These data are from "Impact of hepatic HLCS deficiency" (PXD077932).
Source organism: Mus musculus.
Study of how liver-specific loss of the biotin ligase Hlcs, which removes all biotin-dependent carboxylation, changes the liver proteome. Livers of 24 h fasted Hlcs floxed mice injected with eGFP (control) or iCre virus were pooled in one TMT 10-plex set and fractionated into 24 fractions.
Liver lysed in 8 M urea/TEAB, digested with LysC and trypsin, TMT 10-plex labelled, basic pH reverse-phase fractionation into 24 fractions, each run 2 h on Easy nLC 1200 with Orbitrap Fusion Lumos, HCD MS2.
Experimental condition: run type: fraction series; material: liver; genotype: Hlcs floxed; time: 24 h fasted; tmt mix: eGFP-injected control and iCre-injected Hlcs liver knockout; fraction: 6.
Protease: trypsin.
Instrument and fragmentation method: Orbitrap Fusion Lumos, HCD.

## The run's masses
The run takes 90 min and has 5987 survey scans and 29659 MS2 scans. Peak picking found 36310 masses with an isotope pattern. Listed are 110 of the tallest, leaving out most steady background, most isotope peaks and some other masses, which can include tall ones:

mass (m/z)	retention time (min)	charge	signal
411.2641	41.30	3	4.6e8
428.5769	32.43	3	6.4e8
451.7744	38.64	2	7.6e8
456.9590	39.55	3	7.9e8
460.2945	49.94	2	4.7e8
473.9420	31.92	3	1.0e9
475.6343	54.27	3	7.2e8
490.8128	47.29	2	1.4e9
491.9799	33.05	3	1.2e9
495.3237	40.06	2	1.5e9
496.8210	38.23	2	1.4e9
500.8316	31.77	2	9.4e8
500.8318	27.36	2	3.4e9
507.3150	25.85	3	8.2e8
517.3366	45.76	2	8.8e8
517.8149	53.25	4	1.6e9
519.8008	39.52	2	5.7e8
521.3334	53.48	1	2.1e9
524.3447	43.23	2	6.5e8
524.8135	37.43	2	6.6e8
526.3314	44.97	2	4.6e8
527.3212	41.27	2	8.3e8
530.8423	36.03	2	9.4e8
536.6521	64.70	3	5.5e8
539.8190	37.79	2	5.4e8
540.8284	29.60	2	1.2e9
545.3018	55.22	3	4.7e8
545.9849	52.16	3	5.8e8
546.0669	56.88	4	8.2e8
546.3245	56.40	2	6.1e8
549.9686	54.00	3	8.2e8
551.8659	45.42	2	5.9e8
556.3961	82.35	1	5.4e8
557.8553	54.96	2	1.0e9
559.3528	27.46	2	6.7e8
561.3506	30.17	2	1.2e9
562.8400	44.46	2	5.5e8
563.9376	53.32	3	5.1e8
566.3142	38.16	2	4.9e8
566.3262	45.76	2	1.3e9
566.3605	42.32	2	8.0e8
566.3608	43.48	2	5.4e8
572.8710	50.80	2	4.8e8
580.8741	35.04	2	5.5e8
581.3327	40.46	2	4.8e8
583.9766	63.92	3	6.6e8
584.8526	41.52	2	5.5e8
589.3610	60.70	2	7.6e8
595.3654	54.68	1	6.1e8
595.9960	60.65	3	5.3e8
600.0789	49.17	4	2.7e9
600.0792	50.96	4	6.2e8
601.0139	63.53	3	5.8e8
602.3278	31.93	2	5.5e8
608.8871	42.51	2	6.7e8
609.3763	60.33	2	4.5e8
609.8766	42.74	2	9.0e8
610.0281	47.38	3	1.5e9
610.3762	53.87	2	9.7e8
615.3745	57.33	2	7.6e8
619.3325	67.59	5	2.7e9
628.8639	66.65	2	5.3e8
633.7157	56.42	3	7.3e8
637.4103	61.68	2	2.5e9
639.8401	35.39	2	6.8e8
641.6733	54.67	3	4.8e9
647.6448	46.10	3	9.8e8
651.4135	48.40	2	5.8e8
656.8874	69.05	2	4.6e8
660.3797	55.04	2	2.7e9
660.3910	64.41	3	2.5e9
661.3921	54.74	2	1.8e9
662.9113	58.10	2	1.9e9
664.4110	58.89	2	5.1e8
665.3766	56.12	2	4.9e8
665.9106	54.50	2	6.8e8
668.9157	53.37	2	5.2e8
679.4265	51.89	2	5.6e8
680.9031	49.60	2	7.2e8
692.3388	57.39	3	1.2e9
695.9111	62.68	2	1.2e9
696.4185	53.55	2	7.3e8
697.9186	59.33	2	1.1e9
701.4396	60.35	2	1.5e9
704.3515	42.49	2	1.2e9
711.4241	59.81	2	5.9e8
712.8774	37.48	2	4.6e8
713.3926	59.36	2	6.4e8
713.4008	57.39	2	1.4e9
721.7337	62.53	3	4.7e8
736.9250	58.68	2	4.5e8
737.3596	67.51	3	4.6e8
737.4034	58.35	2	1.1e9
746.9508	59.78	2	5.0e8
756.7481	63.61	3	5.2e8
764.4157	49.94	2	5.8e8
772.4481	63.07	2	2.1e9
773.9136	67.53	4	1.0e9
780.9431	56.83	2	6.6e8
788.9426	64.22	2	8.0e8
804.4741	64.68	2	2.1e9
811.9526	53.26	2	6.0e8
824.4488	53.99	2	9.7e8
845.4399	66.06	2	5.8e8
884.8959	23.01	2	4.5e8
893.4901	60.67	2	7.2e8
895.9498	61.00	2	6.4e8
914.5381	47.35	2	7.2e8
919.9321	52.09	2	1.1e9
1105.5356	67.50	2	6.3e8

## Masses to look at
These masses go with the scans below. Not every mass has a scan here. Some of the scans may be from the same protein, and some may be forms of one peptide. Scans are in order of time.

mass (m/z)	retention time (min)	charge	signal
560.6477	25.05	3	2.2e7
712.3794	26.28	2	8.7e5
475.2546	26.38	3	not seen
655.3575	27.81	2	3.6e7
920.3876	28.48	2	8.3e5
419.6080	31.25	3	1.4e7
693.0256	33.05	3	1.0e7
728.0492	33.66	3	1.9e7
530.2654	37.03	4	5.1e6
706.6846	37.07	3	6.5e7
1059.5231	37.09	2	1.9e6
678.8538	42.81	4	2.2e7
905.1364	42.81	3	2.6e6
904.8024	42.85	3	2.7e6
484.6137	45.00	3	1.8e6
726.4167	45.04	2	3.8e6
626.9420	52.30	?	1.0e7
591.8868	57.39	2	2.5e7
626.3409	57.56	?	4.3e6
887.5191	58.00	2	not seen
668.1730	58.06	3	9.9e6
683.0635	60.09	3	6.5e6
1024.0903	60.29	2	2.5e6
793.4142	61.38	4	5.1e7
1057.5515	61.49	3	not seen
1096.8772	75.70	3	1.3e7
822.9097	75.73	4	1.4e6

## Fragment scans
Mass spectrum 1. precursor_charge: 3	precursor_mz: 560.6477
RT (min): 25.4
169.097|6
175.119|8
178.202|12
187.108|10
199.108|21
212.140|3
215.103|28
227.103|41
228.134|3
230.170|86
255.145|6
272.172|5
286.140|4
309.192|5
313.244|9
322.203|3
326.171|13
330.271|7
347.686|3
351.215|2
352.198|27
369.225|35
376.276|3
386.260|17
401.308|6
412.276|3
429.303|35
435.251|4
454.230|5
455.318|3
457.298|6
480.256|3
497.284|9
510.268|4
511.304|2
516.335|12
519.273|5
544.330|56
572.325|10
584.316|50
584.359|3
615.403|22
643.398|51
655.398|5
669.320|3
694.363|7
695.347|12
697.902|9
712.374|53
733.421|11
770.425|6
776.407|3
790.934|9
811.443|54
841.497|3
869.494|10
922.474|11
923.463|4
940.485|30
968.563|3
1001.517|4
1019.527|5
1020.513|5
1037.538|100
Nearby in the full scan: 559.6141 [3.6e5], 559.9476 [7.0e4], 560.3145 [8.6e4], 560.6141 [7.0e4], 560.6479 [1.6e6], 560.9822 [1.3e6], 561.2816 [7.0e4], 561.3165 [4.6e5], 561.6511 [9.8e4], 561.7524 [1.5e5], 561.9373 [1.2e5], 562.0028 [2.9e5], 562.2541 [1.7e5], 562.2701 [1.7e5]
Leading candidate: no confident match

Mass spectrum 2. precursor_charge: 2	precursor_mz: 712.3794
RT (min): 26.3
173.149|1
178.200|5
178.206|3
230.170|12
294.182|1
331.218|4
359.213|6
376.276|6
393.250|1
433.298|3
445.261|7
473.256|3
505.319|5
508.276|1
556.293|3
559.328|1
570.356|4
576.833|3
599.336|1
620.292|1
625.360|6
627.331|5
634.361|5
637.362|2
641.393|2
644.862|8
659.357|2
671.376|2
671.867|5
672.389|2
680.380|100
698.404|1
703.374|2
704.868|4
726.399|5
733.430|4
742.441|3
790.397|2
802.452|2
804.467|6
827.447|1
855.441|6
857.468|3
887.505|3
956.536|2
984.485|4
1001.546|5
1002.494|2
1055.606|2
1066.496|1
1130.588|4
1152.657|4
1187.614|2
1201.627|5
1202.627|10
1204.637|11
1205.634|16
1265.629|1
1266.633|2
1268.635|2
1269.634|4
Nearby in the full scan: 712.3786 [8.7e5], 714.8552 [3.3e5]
Leading candidate: (+229.16)-ENM(+15.99)AVEEK(+229.16) (99%)
Protein: Coiled-coil domain-containing protein 9 (Ccdc9, Q8VC31)
Marked peaks: 230.17: whole tag; 331.22: a1; 359.21: b1; 376.28: y1; 445.26: a2; 473.26: b2; 505.32: y2; 556.29: b3-64; 620.29: b3; 627.33: b4-64; 634.36: y3; 680.38: p-64^2; 703.37: p-18^2; 726.40: b5-64; 733.43: y4; 790.40: b5; 804.47: y5; 855.44: b6-64; 887.51: y6-64; 984.49: b7-64; 1001.55: y7-64

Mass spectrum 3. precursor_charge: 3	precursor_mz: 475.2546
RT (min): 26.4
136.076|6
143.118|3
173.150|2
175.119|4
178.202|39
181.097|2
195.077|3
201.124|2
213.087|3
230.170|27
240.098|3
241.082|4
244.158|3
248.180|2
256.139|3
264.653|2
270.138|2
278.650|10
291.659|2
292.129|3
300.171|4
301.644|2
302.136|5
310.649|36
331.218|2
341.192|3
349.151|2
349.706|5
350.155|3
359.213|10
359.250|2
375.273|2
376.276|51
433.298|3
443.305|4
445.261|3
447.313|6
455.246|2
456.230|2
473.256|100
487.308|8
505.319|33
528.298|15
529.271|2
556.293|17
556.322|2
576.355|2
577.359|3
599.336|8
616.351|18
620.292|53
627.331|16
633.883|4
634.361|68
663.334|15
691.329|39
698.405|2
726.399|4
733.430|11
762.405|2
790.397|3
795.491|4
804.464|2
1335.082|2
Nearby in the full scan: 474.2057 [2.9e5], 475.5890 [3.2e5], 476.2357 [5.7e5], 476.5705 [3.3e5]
Same neutral mass as scan 2, in a different charge state and at about the same time. The peaks in common include scan 2's b2, b3, b5, y1, y2, y3, y4 and y5.
Leading candidate: (+229.16)-ENM(+15.99)AVEEK(+229.16) (99%)
Protein: Coiled-coil domain-containing protein 9 (Ccdc9, Q8VC31)
Marked peaks: 230.17: whole tag; 244.16: y2-18^2; 331.22: a1; 359.21: b1; 359.25: y1-17; 376.28: y1; 445.26: a2; 455.25: b2-18; 456.23: b2-17; 473.26: b2; 487.31: y2-18; 505.32: y2; 556.29: b3-64; 616.35: y3-18; 620.29: b3; 627.33: b4-64; 634.36: y3; 663.33: a4; 691.33: b4; 726.40: b5-64; 733.43: y4; 762.41: a5; 790.40: b5; 804.46: y5

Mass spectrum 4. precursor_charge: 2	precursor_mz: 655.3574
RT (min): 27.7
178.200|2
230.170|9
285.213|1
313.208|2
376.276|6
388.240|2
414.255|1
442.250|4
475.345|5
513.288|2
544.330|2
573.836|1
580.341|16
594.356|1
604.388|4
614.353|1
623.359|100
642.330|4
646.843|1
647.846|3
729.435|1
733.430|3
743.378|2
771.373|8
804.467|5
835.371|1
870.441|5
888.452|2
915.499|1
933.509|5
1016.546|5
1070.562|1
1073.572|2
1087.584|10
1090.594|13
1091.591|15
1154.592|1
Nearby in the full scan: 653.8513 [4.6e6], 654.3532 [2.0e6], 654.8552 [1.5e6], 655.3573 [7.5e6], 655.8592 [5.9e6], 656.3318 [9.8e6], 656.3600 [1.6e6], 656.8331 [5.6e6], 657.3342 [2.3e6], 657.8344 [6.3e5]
Leading candidate: (+229.16)-M(+15.99)EAEEVK(+229.16) (90%)
Protein: High mobility group nucleosome-binding domain-containing protein 5 (Hmgn5, Q9JL35)
Marked peaks: 230.17: whole tag; 376.28: y1; 442.25: b2-64; 475.35: y2; 513.29: b3-64; 604.39: y3; 623.36: p-64^2; 642.33: b4-64; 646.84: p-17^2; 733.43: y4; 771.37: b5-64; 804.47: y5; 835.37: b5; 870.44: b6-64; 915.50: y6-18; 933.51: y6

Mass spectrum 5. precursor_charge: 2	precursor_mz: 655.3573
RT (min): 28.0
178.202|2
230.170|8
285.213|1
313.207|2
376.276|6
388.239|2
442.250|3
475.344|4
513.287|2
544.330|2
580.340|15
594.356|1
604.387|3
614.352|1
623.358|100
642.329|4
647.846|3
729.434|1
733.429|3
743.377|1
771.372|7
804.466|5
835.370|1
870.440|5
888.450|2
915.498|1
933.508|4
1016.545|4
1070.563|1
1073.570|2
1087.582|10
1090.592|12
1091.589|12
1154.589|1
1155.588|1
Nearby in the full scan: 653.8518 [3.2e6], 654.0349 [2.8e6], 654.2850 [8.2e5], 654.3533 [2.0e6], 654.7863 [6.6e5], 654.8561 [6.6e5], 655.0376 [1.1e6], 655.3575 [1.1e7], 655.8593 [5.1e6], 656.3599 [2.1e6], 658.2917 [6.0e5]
Same precursor as scan 4 and at about the same time. The peaks in common include scan 4's b5, y1, y2, y3, y4, y5 and y6.
Leading candidate: (+229.16)-M(+15.99)EAEEVK(+229.16) (90%)
Protein: High mobility group nucleosome-binding domain-containing protein 5 (Hmgn5, Q9JL35)
Marked peaks: 230.17: whole tag; 376.28: y1; 442.25: b2-64; 475.34: y2; 513.29: b3-64; 604.39: y3; 623.36: p-64^2; 642.33: b4-64; 733.43: y4; 771.37: b5-64; 804.47: y5; 835.37: b5; 870.44: b6-64; 915.50: y6-18; 933.51: y6

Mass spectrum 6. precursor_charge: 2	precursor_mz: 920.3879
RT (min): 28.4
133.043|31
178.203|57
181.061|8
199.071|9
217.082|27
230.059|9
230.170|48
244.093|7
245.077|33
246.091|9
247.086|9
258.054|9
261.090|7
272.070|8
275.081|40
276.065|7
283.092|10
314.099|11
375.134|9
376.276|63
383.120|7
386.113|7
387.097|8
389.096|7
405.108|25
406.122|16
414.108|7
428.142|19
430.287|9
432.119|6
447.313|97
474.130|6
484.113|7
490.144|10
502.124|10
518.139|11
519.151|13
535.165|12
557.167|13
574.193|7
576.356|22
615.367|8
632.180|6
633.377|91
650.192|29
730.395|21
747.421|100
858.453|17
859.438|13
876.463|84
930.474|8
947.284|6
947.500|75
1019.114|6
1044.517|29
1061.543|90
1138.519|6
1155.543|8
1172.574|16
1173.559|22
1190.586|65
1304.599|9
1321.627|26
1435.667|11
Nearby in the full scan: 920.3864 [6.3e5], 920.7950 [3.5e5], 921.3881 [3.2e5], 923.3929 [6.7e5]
Leading candidate: DEC(+57.02)NMENAENGEAK(+229.16) (99%)
Protein: High mobility group nucleosome-binding domain-containing protein 5 (Hmgn5, Q9JL35)
Marked peaks: 133.04: imm(C(cam)); 217.08: a2; 230.17: whole tag; 244.09: internal EN; 245.08: b2; 246.09: internal NM; 247.09: internal C(+57.02)N-28; 261.09: internal ME; 275.08: internal C(+57.02)N; 375.13: internal NME; 376.28: y1; 387.10: b3-18; 405.11: b3; 406.12: internal C(+57.02)NM; 430.29: y2-17; 447.31: y2; 502.12: b4-17; 519.15: b4; 535.17: internal EC(+57.02)NM; 576.36: y3; 615.37: y4-18; 632.18: b5-18; 633.38: y4; 650.19: b5; 730.40: y5-17; 747.42: y5; 858.45: y6-18; 859.44: y6-17; 876.46: y6; 930.47: y7-17; 947.28: b8-17; 947.50: y7; 1044.52: y8-17; 1061.54: y8; 1172.57: y9-18; 1173.56: y9-17; 1190.59: y9; 1304.60: y10-17; 1321.63: y10; 1435.67: y11

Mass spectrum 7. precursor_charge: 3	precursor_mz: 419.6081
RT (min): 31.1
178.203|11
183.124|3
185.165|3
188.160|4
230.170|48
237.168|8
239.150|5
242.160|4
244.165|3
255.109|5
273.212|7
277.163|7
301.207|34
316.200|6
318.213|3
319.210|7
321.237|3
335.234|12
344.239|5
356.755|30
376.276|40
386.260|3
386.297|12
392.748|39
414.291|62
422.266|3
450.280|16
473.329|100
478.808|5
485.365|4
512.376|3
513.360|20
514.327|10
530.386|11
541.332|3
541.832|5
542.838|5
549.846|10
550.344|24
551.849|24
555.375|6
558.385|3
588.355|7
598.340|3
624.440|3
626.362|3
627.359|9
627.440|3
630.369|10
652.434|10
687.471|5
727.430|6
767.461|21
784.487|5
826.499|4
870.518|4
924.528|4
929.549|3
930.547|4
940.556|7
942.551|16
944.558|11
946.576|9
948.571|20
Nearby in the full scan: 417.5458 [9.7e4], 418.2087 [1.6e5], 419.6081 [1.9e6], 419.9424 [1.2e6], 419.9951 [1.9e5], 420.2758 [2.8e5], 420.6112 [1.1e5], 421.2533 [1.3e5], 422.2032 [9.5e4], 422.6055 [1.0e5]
Leading candidate: (+229.16)-AIVRDPK(+229.16) (99%)
Protein: Bile salt export pump (Abcb11, Q9QY30)
Marked peaks: 230.17: whole tag; 237.17: y2^2; 273.21: a1; 301.21: b1; 335.23: b4^2; 376.28: y1; 386.30: a2; 392.75: b5^2; 414.29: b2; 422.27: y5^2; 473.33: y2; 478.81: y6^2; 485.37: a3; 513.36: b3; 588.36: y3; 652.43: b4-17; 727.43: y4-17; 767.46: b5-17; 784.49: b5; 826.50: y5-17

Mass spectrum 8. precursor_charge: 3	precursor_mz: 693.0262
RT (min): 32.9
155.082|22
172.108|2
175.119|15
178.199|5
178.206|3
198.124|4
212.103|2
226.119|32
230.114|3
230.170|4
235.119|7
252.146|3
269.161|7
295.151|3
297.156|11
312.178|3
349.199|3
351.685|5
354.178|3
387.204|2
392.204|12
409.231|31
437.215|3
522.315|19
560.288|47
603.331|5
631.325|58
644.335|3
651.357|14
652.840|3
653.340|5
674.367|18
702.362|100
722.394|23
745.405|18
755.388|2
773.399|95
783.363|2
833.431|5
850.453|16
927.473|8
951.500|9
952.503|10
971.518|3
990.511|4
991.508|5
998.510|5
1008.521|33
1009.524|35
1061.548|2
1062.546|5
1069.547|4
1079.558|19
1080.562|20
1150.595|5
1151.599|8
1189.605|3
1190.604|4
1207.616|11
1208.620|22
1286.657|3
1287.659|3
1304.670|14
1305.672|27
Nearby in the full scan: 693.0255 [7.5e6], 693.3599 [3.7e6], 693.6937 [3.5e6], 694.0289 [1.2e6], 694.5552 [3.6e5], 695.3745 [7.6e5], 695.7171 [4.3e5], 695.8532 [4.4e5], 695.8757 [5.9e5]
Leading candidate: (+229.16)-TGGDAAAPGAAGTQAELPHR (99%)
Protein: Protein ERGIC-53 (Lman1, Q9D0F3)
Marked peaks: 155.08: internal PG; 175.12: y1; 212.10: internal TQ-18; 226.12: internal APG; 230.11: internal TQ; 230.17: whole tag; 235.12: internal PH; 295.15: y2-17; 297.16: internal AAPG; 312.18: y2; 354.18: internal PGAAG; 392.20: y3-17; 409.23: y3; 522.32: y4; 560.29: b4; 603.33: a5; 631.33: b5; 651.36: y5; 652.84: y13^2; 653.34: y13^2 isotope; 674.37: a6; 702.36: b6; 722.39: y6; 745.41: a7; 755.39: b7-18; 773.40: b7; 833.43: y7-17; 850.45: y7; 927.47: b9; 951.50: y8; 952.50: y8 isotope; 990.51: y9-18; 998.51: b10; 1008.52: y9; 1009.52: y9 isotope; 1061.55: y10-18; 1069.55: b11; 1079.56: y10; 1080.56: y10 isotope; 1150.60: y11; 1151.60: y11 isotope; 1189.61: y12-18; 1207.62: y12; 1286.66: y13-18; 1287.66: y13-18 isotope; 1304.67: y13

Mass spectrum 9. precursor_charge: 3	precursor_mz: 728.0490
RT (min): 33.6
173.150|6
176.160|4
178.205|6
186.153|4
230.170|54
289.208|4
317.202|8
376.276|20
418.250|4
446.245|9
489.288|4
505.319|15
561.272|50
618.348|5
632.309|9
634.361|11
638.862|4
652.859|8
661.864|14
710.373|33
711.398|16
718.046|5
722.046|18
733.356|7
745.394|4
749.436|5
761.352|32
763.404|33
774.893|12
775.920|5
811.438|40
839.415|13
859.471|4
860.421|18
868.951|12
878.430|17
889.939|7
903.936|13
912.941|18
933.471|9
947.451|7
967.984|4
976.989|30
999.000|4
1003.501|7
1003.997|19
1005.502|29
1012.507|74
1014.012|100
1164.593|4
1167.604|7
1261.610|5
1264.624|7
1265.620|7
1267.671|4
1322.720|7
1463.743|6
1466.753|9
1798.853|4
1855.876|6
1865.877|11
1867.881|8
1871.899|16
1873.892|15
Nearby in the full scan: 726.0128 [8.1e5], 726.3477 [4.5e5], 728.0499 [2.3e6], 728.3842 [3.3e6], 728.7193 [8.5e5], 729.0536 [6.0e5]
Leading candidate: (+229.16)-SEDAEVSK(+229.16)DEEEK(+229.16) (99%)
Protein: High mobility group nucleosome-binding domain-containing protein 5 (Hmgn5, Q9JL35)
Marked peaks: 230.17: whole tag; 289.21: a1; 317.20: b1; 376.28: y1; 418.25: a2; 446.25: b2; 505.32: y2; 561.27: b3; 618.35: y6^2; 632.31: b4; 634.36: y3; 652.86: b8^2; 661.86: y7^2; 710.37: b9^2; 711.40: y8^2; 722.05: p-18^3; 733.36: a5; 745.39: y4-18; 761.35: b5; 763.40: y4; 774.89: b10^2; 775.92: y9^2; 811.44: y10^2; 839.42: b11^2; 860.42: b6; 868.95: y11^2; 878.43: y5; 903.94: b12^2; 933.47: y12^2; 947.45: b7; 1322.72: y7

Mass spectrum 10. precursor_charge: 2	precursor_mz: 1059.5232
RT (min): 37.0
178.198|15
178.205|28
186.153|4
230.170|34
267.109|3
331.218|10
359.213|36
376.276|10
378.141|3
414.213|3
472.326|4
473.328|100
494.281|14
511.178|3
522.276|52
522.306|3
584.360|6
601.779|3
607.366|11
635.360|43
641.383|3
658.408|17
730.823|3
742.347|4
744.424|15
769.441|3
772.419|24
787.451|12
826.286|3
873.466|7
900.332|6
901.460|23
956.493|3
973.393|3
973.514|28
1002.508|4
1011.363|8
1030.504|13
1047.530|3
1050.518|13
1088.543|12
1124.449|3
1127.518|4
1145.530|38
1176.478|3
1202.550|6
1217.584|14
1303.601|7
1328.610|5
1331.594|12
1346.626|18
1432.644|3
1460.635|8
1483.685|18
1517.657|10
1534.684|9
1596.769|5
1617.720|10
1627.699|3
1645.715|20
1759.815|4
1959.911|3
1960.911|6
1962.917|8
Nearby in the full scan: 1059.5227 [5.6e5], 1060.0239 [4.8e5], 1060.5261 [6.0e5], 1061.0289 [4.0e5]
Leading candidate: (+229.16)-EYLHEEDGEEGQPK(+229.16) (99%)
Protein: High mobility group nucleosome-binding domain-containing protein 5 (Hmgn5, Q9JL35)
Marked peaks: 230.17: whole tag; 267.11: internal HE; 331.22: a1; 359.21: b1; 376.28: y1; 414.21: internal YLH; 473.33: y2; 494.28: a2; 511.18: internal HEED; 522.28: b2; 584.36: y3-17; 601.78: b8^2; 607.37: a3; 635.36: b3; 641.38: y4-17; 658.41: y4; 730.82: b10^2; 742.35: y11^2; 744.42: a4; 769.44: y5-18; 772.42: b4; 787.45: y5; 873.47: a5; 901.46: b5; 956.49: y7-17; 973.51: y7; 1002.51: a6; 1030.50: b6; 1050.52: p-18^2; 1088.54: y8; 1127.52: b7-18; 1145.53: b7; 1202.55: b8; 1217.58: y9; 1303.60: a9; 1328.61: y10-18; 1331.59: b9; 1346.63: y10; 1432.64: a10; 1460.64: b10; 1483.69: y11; 1517.66: b11; 1596.77: y12; 1617.72: a12; 1627.70: b12-18; 1645.72: b12

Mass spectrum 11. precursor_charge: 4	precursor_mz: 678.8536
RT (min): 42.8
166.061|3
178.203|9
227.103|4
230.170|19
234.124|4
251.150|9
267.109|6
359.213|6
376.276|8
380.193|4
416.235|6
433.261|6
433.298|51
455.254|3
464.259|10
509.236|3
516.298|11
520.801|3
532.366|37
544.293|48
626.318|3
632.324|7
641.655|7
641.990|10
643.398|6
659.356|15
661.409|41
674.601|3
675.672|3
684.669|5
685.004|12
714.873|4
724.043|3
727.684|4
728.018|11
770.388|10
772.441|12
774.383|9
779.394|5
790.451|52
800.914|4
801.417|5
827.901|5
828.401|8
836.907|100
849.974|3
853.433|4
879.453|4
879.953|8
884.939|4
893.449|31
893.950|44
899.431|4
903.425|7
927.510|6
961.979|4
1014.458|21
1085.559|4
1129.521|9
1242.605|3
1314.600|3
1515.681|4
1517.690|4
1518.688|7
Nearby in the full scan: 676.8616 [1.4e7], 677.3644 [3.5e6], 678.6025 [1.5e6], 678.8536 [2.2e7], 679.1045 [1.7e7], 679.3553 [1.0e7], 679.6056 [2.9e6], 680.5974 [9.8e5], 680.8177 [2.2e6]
Leading candidate: (+229.16)-EGQPEEDGK(+229.16)EDLHEEVGK(+229.16) (99%)
Protein: High mobility group nucleosome-binding domain-containing protein 5 (Hmgn5, Q9JL35)
Marked peaks: 227.10: internal PE; 230.17: whole tag; 251.15: internal LH; 267.11: internal HE; 359.21: b1; 376.28: y1; 380.19: internal LHE; 416.24: b2; 433.30: y2; 455.25: y6-18^2; 464.26: y6^2; 509.24: internal LHEE; 516.30: a3; 520.80: y7^2; 532.37: y3; 544.29: b3; 641.66: b13^3; 641.99: b13^3 isotope; 643.40: y4-18; 659.36: internal EDGK(+229.16); 661.41: y4; 674.60: p-17^4; 684.67: b14^3; 685.00: b14^3 isotope; 714.87: b9^2; 727.68: b15^3; 770.39: b5; 772.44: y5-18; 779.39: b10^2; 790.45: y5; 827.90: b11-18^2; 828.40: b11-17^2; 836.91: b11^2; 849.97: y11^2; 884.94: b12-17^2; 893.45: b12^2; 893.95: b12^2 isotope; 899.43: b6; 927.51: y6; 961.98: b13^2; 1014.46: b7

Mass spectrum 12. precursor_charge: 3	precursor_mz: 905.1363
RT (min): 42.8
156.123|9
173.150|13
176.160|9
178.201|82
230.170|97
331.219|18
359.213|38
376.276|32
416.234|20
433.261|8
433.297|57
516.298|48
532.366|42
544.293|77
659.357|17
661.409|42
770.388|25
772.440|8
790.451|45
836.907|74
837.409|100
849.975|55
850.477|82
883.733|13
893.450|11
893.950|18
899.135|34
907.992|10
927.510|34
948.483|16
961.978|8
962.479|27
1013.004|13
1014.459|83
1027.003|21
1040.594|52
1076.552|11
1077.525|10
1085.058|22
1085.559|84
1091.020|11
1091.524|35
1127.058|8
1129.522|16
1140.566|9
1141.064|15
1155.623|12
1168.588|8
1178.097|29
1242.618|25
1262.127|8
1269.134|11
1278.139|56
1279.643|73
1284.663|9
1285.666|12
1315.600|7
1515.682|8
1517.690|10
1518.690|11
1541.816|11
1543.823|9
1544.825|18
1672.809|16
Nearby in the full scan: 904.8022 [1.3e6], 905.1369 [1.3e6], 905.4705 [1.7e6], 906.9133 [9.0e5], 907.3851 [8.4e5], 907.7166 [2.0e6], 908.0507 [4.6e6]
Leading candidate: (+229.16)-EGQPEEDGK(+229.16)EDLHEEVGK(+229.16) picked at isotope +1 (99%)
Protein: High mobility group nucleosome-binding domain-containing protein 5 (Hmgn5, Q9JL35)
Marked peaks: 230.17: whole tag; 331.22: a1; 359.21: b1; 376.28: y1; 416.23: b2; 433.30: y2; 516.30: a3; 532.37: y3; 544.29: b3; 659.36: internal EDGK(+229.16); 661.41: y4; 770.39: b5; 772.44: y5-18; 790.45: y5; 836.91: b11^2; 837.41: b11^2 isotope; 849.98: y11^2; 850.48: y11^2 isotope; 893.45: b12^2; 893.95: b12^2 isotope; 899.14: p-17^3; 927.51: y6; 961.98: b13^2; 962.48: b13^2 isotope; 1014.46: b7; 1040.59: y7; 1076.55: y15-17^2; 1085.06: y15^2; 1085.56: y15^2 isotope; 1091.02: b15^2; 1091.52: b15^2 isotope; 1140.57: b16^2; 1141.06: b16^2 isotope; 1155.62: y8; 1168.59: y17-18^2; 1284.66: y9; 1285.67: y9 isotope; 1672.81: b11

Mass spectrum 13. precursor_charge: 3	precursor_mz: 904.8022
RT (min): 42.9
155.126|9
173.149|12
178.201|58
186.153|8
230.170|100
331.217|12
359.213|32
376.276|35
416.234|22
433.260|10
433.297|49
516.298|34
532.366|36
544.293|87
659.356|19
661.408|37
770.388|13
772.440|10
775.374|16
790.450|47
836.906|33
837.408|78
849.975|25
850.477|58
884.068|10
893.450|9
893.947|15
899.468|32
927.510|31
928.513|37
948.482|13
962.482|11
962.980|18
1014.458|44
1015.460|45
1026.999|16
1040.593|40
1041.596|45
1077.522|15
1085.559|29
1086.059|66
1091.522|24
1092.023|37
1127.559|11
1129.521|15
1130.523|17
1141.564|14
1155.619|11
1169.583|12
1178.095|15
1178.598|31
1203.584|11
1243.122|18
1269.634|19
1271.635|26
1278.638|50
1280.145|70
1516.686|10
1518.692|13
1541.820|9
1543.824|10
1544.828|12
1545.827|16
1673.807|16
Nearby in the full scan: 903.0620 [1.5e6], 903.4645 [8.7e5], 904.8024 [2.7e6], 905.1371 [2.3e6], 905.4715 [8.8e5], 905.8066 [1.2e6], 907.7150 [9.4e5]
Same neutral mass as scan 11, in a different charge state and at about the same time. The peaks in common include that scan's b12^2, y1, y2, y3, y4, y5, y6 and y11^2.
Leading candidate: (+229.16)-EGQPEEDGK(+229.16)EDLHEEVGK(+229.16) (99%)
Protein: High mobility group nucleosome-binding domain-containing protein 5 (Hmgn5, Q9JL35)
Marked peaks: 230.17: whole tag; 331.22: a1; 359.21: b1; 376.28: y1; 416.23: b2; 433.30: y2; 516.30: a3; 532.37: y3; 544.29: b3; 659.36: internal EDGK(+229.16); 661.41: y4; 770.39: b5; 772.44: y5-18; 790.45: y5; 836.91: b11^2; 849.98: y11^2; 893.45: b12^2; 893.95: b12^2 isotope; 927.51: y6; 1014.46: b7; 1015.46: b7 isotope; 1040.59: y7; 1041.60: y7 isotope; 1155.62: y8

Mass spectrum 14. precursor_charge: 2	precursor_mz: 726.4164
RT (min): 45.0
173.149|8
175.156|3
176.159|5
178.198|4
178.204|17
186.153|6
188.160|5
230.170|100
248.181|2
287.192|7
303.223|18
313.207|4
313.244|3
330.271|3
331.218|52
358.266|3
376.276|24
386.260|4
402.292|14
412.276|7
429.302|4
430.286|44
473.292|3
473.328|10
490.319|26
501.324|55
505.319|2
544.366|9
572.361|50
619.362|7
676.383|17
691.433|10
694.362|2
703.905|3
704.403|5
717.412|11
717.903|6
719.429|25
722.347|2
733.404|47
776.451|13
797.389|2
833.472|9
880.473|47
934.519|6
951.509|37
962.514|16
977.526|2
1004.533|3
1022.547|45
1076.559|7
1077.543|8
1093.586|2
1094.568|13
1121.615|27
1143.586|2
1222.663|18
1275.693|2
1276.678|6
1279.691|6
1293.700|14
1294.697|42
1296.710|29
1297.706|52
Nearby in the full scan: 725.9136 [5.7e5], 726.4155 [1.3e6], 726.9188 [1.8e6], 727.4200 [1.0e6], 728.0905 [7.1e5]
Leading candidate: (+229.16)-TVAAFGGENK(+229.16) (99%)
Protein: Bile salt export pump (Abcb11, Q9QY30)
Marked peaks: 230.17: whole tag; 303.22: a1; 331.22: b1; 358.27: y1-18; 376.28: y1; 402.29: a2; 412.28: b2-18; 430.29: b2; 473.29: y2-17; 473.33: a3; 490.32: y2; 501.32: b3; 544.37: a4; 572.36: b4; 619.36: y3; 676.38: y4; 691.43: a5; 717.41: p-18^2; 717.90: p-17^2; 719.43: b5; 733.40: y5; 776.45: b6; 833.47: b7; 880.47: y6; 934.52: a8; 951.51: y7; 962.51: b8; 1004.53: y8-18; 1022.55: y8; 1076.56: b9; 1121.62: y9

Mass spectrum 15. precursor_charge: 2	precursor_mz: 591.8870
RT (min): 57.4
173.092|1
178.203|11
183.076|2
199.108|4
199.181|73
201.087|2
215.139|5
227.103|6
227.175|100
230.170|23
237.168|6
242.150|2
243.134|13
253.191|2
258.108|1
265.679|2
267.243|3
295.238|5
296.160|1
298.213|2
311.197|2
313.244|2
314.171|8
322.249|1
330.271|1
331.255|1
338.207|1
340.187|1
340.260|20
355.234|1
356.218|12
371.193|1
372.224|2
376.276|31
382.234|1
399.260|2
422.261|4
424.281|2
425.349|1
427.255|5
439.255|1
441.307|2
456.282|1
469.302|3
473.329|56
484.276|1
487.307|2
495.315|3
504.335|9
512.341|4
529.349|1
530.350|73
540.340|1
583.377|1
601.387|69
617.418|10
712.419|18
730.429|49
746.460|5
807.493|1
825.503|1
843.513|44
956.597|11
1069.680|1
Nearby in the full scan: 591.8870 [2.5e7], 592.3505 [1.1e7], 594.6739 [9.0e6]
Leading candidate: ILLLEAGPK(+229.16) (99%)
Protein: Ubiquinone biosynthesis monooxygenase COQ6, mitochondrial (Coq6, Q8R1S0)
Marked peaks: 173.09: internal EA-28; 183.08: internal EA-18; 199.18: a2; 201.09: internal EA; 215.14: internal LE-28; 227.18: b2; 230.17: whole tag; 243.13: internal LE; 258.11: internal EAG; 296.16: internal LEA-18; 314.17: internal LEA; 322.25: b3-18; 338.21: internal LLE-18; 340.26: b3; 356.22: internal LLE; 371.19: internal LEAG; 376.28: y1; 422.26: y6^2; 427.26: internal LLEA; 469.30: internal LLLE; 473.33: y2; 512.34: y3-18; 530.35: y3; 583.38: p-17^2; 601.39: y4; 712.42: y5-18; 730.43: y5; 807.49: b8; 825.50: y6-18; 843.51: y6; 956.60: y7; 1069.68: y8

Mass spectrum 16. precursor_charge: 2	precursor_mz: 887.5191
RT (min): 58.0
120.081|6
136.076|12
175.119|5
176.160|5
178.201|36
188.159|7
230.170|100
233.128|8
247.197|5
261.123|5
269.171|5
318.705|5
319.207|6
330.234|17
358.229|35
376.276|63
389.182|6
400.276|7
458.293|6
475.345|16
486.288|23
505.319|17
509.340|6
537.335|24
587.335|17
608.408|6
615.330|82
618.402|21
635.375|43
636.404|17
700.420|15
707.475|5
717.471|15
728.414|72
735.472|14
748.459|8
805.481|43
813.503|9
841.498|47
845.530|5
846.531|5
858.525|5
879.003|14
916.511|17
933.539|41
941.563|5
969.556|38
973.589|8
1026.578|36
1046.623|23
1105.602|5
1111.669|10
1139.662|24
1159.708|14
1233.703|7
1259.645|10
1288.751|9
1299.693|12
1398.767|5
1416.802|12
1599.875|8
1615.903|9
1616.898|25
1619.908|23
Leading candidate: (+229.16)-QQELIQGIC(+57.02)VK(+229.16) (99%)
Protein: Sideroflexin-2 (Sfxn2, Q925N2)
Marked peaks: 230.17: whole tag; 330.23: a1; 358.23: b1; 376.28: y1; 458.29: a2; 475.35: y2; 486.29: b2; 587.34: a3; 615.33: b3; 635.38: y3; 700.42: a4; 728.41: b4; 748.46: y4; 805.48: y5; 813.50: a5; 841.50: b5; 879.00: p-17^2; 916.51: y6-17; 933.54: y6; 941.56: a6; 969.56: b6; 1026.58: b7; 1046.62: y7; 1111.67: a8; 1139.66: b8; 1159.71: y8; 1288.75: y9; 1299.69: b9; 1398.77: b10; 1416.80: y10

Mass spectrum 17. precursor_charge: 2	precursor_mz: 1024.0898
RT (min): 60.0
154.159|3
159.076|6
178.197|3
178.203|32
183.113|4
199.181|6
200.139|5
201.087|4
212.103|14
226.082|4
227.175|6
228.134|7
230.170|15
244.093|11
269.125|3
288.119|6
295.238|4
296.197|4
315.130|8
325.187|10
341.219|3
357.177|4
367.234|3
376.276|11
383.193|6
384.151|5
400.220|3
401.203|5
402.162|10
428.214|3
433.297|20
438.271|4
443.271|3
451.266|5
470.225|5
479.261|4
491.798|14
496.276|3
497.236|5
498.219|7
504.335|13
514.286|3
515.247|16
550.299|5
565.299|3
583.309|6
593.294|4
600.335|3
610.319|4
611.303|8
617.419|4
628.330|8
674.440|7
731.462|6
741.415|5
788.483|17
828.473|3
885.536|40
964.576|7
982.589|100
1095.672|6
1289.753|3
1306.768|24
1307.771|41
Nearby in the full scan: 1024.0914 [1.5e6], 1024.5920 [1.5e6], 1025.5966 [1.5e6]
Leading candidate: ILSAENIPNLPPGGGLAGK(+229.16) (99%)
Protein: Protein phosphatase 1B (Ppm1b, P36993)
Marked peaks: 159.08: internal SA; 199.18: a2; 200.14: internal NI-28; 201.09: internal AE; 212.10: internal PN; 226.08: internal EN-18; 227.18: b2; 228.13: internal NI; 230.17: whole tag; 244.09: internal EN; 269.13: internal PGGG; 288.12: internal SAE; 296.20: b3-18; 315.13: internal AEN; 325.19: internal NIP; 357.18: internal ENI; 367.23: b4-18; 376.28: y1; 401.20: internal LSAE; 402.16: internal SAEN; 428.21: internal AENI; 433.30: y2; 438.27: internal IPNL; 479.26: internal PPGGGL; 491.80: y9^2; 496.28: b5-18; 504.34: y3; 514.29: b5; 600.34: a6; 610.32: b6-18; 611.30: b6-17; 617.42: y4; 628.33: b6; 674.44: y5; 731.46: y6; 741.42: b7; 788.48: y7; 885.54: y8; 982.59: y9; 1095.67: y10; 1289.75: y12-17; 1306.77: y12

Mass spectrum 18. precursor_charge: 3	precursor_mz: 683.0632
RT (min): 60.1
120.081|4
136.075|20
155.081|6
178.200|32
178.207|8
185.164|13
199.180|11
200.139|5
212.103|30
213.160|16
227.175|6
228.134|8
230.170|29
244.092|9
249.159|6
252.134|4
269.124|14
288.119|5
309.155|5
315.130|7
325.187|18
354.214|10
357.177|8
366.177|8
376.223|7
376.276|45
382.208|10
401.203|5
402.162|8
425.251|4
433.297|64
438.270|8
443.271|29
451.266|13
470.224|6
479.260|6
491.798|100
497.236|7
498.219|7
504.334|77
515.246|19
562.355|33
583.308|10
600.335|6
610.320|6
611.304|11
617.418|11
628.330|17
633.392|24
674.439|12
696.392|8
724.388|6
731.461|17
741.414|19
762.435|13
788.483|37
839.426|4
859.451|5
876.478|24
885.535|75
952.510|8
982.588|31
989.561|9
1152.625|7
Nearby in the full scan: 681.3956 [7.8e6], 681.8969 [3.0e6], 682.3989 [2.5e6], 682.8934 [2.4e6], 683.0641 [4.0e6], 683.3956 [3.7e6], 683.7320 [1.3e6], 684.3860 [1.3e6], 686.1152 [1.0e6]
The same neutral mass as scan 17, in a different charge state and at about the same time. Recurring here: scan 17's y3, y4, y5, y6, y7, y8, y9 and y9^2.
Leading candidate: ILSAENIPNLPPGGGLAGK(+229.16) (99%)
Protein: Protein phosphatase 1B (Ppm1b, P36993)
Marked peaks: 155.08: internal PG; 199.18: a2; 200.14: internal NI-28; 212.10: internal PN; 227.18: b2; 228.13: internal NI; 230.17: whole tag; 244.09: internal EN; 252.13: internal PPG; 269.12: internal PGGG; 288.12: internal SAE; 309.16: internal PPGG; 315.13: internal AEN; 325.19: internal NIP; 357.18: internal ENI; 366.18: internal PPGGG; 376.28: y1; 382.21: internal PGGGL; 401.20: internal LSAE; 402.16: internal SAEN; 433.30: y2; 438.27: internal IPNL; 443.27: y8^2; 479.26: internal PPGGGL; 491.80: y9^2; 504.33: y3; 600.34: a6; 610.32: b6-18; 611.30: b6-17; 617.42: y4; 628.33: b6; 674.44: y5; 724.39: b7-17; 731.46: y6; 741.41: b7; 788.48: y7; 885.54: y8; 952.51: b9; 982.59: y9

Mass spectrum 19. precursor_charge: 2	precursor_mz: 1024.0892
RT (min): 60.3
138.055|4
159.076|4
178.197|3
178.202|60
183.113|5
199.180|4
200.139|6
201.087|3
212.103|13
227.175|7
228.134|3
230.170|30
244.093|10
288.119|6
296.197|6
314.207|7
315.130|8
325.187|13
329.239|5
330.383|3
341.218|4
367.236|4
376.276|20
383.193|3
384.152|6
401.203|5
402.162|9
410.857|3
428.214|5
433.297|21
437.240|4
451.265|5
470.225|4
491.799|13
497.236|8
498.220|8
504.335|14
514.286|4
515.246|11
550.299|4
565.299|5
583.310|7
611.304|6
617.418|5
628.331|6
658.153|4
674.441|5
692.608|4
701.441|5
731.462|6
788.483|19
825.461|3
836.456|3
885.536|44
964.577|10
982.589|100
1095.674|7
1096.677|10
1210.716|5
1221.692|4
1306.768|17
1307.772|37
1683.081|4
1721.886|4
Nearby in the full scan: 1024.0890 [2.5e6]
The same precursor as scan 17 and at about the same time. The peaks in common include scan 17's y5, y6, y7, y8, y9, y9^2, y10 and y12.
Leading candidate: ILSAENIPNLPPGGGLAGK(+229.16) (99%)
Protein: Protein phosphatase 1B (Ppm1b, P36993)
Marked peaks: 159.08: internal SA; 199.18: a2; 200.14: internal NI-28; 201.09: internal AE; 212.10: internal PN; 227.18: b2; 228.13: internal NI; 230.17: whole tag; 244.09: internal EN; 288.12: internal SAE; 296.20: b3-18; 314.21: b3; 315.13: internal AEN; 325.19: internal NIP; 367.24: b4-18; 376.28: y1; 401.20: internal LSAE; 402.16: internal SAEN; 428.21: internal AENI; 433.30: y2; 491.80: y9^2; 504.34: y3; 514.29: b5; 611.30: b6-17; 617.42: y4; 628.33: b6; 674.44: y5; 731.46: y6; 788.48: y7; 885.54: y8; 982.59: y9; 1095.67: y10; 1306.77: y12

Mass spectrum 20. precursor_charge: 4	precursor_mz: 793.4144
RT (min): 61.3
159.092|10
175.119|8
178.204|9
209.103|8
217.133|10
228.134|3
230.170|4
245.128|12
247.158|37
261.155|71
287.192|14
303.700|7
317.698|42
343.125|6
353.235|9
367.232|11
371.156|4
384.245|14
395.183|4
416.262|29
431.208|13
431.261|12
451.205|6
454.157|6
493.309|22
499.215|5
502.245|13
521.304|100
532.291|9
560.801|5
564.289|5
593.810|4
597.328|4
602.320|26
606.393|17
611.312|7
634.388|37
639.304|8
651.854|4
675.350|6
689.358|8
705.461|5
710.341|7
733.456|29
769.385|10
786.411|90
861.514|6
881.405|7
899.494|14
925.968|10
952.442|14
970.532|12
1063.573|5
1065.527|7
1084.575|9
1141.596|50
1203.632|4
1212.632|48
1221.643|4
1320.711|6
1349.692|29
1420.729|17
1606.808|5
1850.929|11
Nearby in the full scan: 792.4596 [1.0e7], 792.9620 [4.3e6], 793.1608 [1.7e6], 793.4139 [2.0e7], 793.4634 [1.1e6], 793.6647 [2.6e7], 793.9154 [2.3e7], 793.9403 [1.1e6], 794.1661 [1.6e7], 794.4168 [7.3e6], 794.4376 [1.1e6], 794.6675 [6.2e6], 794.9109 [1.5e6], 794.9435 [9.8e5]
Leading candidate: (+229.16)-GPHLVQSDGTVPFWAHAGNAIPSADQIR (99%)
Protein: Protein ERGIC-53 (Lman1, Q9D0F3)
Marked peaks: 159.09: imm(W); 175.12: y1; 209.10: internal AH; 217.13: internal PF-28; 228.13: internal VQ; 230.17: whole tag; 245.13: internal PF; 261.16: b3^2; 287.19: b1; 317.70: b4^2; 367.23: b5^2; 371.16: internal PSAD; 384.25: b2; 395.18: internal WAH; 416.26: y3; 431.21: internal PFW; 431.26: b6^2; 493.31: a3; 499.22: internal PSADQ; 502.25: internal PFWA; 521.30: b3; 532.29: b8^2; 560.80: b9^2; 602.32: y5; 606.39: a4; 634.39: b4; 639.30: internal PFWAH; 651.85: b11-18^2; 675.35: y13^2; 689.36: y6; 705.46: a5; 710.34: internal PFWAHA; 733.46: b5; 769.39: y7-17; 786.41: y7; 861.51: b6; 899.49: y8; 925.97: y17^2; 970.53: y9; 1063.57: b8; 1084.58: y10; 1141.60: y11; 1203.63: b10-18; 1212.63: y12; 1221.64: b10; 1320.71: b11; 1349.69: y13; 1420.73: y14; 1606.81: y15; 1850.93: y17

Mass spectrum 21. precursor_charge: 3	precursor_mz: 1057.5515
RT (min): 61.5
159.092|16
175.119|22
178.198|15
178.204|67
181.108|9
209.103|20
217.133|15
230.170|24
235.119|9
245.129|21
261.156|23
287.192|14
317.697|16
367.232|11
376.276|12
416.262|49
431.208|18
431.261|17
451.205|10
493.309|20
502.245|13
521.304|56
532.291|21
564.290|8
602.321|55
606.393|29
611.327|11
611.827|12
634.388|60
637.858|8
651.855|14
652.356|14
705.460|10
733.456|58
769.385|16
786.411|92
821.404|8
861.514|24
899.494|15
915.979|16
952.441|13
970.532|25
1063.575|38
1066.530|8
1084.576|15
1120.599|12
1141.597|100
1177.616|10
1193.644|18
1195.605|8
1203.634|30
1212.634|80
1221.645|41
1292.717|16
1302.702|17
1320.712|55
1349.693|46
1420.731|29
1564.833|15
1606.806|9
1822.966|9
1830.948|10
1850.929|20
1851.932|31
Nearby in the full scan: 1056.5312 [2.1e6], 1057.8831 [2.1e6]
The same neutral mass as scan 20, at another charge and at about the same time. Recurring here: scan 20's y9, y10, y11, y12, y13, y14, y15 and y17.
Leading candidate: (+229.16)-GPHLVQSDGTVPFWAHAGNAIPSADQIR (99%)
Protein: Protein ERGIC-53 (Lman1, Q9D0F3)
Marked peaks: 159.09: imm(W); 175.12: y1; 181.11: internal AH-28; 209.10: internal AH; 217.13: internal PF-28; 230.17: whole tag; 235.12: internal PH; 245.13: internal PF; 261.16: b3^2; 287.19: b1; 317.70: b4^2; 367.23: b5^2; 416.26: y3; 431.21: internal PFW; 431.26: b6^2; 493.31: a3; 502.25: internal PFWA; 521.30: b3; 532.29: b8^2; 602.32: y5; 606.39: a4; 611.33: b10^2; 611.83: b10^2 isotope; 634.39: b4; 651.86: b11-18^2; 652.36: b11-18^2 isotope; 705.46: a5; 733.46: b5; 769.39: y7-17; 786.41: y7; 861.51: b6; 899.49: y8; 970.53: y9; 1063.58: b8; 1084.58: y10; 1120.60: b9; 1141.60: y11; 1193.64: a10; 1195.61: y12-17; 1203.63: b10-18; 1212.63: y12; 1221.65: b10; 1292.72: a11; 1302.70: b11-18; 1320.71: b11; 1349.69: y13; 1420.73: y14; 1564.83: b13; 1606.81: y15; 1850.93: y17; 1851.93: y17 isotope

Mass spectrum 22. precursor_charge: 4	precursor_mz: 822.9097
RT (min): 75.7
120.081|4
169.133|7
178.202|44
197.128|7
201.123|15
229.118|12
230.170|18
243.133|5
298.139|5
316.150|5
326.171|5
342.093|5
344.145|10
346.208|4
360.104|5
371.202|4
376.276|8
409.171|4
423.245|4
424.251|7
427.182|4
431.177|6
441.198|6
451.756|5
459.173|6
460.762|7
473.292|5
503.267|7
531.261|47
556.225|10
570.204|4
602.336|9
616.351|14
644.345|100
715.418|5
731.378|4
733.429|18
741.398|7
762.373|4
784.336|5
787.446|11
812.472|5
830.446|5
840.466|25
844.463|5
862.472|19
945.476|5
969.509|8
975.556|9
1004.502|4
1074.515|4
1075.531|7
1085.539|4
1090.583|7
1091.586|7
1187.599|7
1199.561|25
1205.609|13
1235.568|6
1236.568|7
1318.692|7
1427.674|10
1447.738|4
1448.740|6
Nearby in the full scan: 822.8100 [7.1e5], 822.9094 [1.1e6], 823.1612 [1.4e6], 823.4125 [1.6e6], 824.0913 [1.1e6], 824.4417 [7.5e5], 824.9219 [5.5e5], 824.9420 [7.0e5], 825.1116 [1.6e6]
Leading candidate: (+229.16)-DGELPVEDDIDLSDVELDDLEK(+229.16)DEL (99%)
Protein: Protein disulfide-isomerase A6 (Pdia6, Q922R8)
Marked peaks: 169.13: internal PV-28; 197.13: internal PV; 201.12: internal LS; 229.12: internal VE; 230.17: whole tag; 243.13: y2-18; 298.14: internal DLS-18; 316.15: internal DLS; 326.17: internal PVE; 342.09: internal EDD-18; 344.15: internal VED; 360.10: internal EDD; 431.18: internal DLSD; 441.20: internal PVED; 459.17: internal VEDD; 473.29: internal K(+229.16)D; 503.27: a3; 531.26: b3; 556.23: internal PVEDD; 602.34: internal EK(+229.16)D; 616.35: a4; 644.35: b4; 715.42: y4-18; 731.38: internal EK(+229.16)DE; 733.43: y4; 741.40: b5; 812.47: a6; 840.47: b6; 844.46: y5-18; 862.47: y5; 969.51: b7; 975.56: y6; 1090.58: y7; 1091.59: y7 isotope; 1187.60: y8-18; 1199.56: b9; 1205.61: y8; 1318.69: y9; 1427.67: b11; 1447.74: y10; 1448.74: y10 isotope

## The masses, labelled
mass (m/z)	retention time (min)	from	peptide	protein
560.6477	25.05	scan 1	no label	-
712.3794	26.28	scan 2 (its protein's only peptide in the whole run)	(+229.16)-ENM(+15.99)AVEEK(+229.16)	Ccdc9 (rests on one peptide)
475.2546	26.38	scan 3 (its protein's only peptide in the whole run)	(+229.16)-ENM(+15.99)AVEEK(+229.16)	Ccdc9 (rests on one peptide)
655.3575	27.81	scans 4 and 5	(+229.16)-M(+15.99)EAEEVK(+229.16)	Hmgn5
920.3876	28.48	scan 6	DEC(+57.02)NMENAENGEAK(+229.16)	Hmgn5
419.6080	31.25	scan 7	(+229.16)-AIVRDPK(+229.16)	Abcb11
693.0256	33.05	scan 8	(+229.16)-TGGDAAAPGAAGTQAELPHR	Lman1
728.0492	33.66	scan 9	(+229.16)-SEDAEVSK(+229.16)DEEEK(+229.16)	Hmgn5
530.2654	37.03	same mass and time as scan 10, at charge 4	(+229.16)-EYLHEEDGEEGQPK(+229.16)	Hmgn5
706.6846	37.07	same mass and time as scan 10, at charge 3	(+229.16)-EYLHEEDGEEGQPK(+229.16)	Hmgn5
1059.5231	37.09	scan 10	(+229.16)-EYLHEEDGEEGQPK(+229.16)	Hmgn5
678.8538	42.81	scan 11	(+229.16)-EGQPEEDGK(+229.16)EDLHEEVGK(+229.16)	Hmgn5
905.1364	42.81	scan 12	(+229.16)-EGQPEEDGK(+229.16)EDLHEEVGK(+229.16) picked at isotope +1	Hmgn5
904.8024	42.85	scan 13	(+229.16)-EGQPEEDGK(+229.16)EDLHEEVGK(+229.16)	Hmgn5
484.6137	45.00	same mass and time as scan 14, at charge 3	(+229.16)-TVAAFGGENK(+229.16)	Abcb11
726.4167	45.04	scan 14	(+229.16)-TVAAFGGENK(+229.16)	Abcb11
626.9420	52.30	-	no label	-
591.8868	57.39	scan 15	ILLLEAGPK(+229.16)	Coq6
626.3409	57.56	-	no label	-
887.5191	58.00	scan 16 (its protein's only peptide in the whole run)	(+229.16)-QQELIQGIC(+57.02)VK(+229.16)	Sfxn2 (rests on one peptide)
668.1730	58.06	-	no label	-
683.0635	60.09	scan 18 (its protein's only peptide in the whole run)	ILSAENIPNLPPGGGLAGK(+229.16)	Ppm1b (rests on one peptide)
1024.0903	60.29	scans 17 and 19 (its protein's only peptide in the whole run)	ILSAENIPNLPPGGGLAGK(+229.16)	Ppm1b (rests on one peptide)
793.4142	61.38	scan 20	(+229.16)-GPHLVQSDGTVPFWAHAGNAIPSADQIR	Lman1
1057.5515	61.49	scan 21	(+229.16)-GPHLVQSDGTVPFWAHAGNAIPSADQIR	Lman1
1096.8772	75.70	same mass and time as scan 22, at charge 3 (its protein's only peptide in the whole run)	(+229.16)-DGELPVEDDIDLSDVELDDLEK(+229.16)DEL	Pdia6 (rests on one peptide)
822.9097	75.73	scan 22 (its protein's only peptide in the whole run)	(+229.16)-DGELPVEDDIDLSDVELDDLEK(+229.16)DEL	Pdia6 (rests on one peptide)

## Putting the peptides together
- Scans 4, 5, 6, 9, 10, 11, 12 and 13: 5 peptides of High mobility group nucleosome-binding domain-containing protein 5 (Hmgn5, Q9JL35). These scans cover residues 70-83, 92-98, 167-179, 237-254 and 291-304 of its 406 residues.
- Scans 7 and 14: 2 peptides of Bile salt export pump (Abcb11, Q9QY30). These scans cover residues 290-299 and 1232-1238 of its 1321 residues.
- Scans 8, 20 and 21: 2 peptides of Protein ERGIC-53 (Lman1, Q9D0F3). These scans cover residues 33-52 and 62-89 of its 517 residues.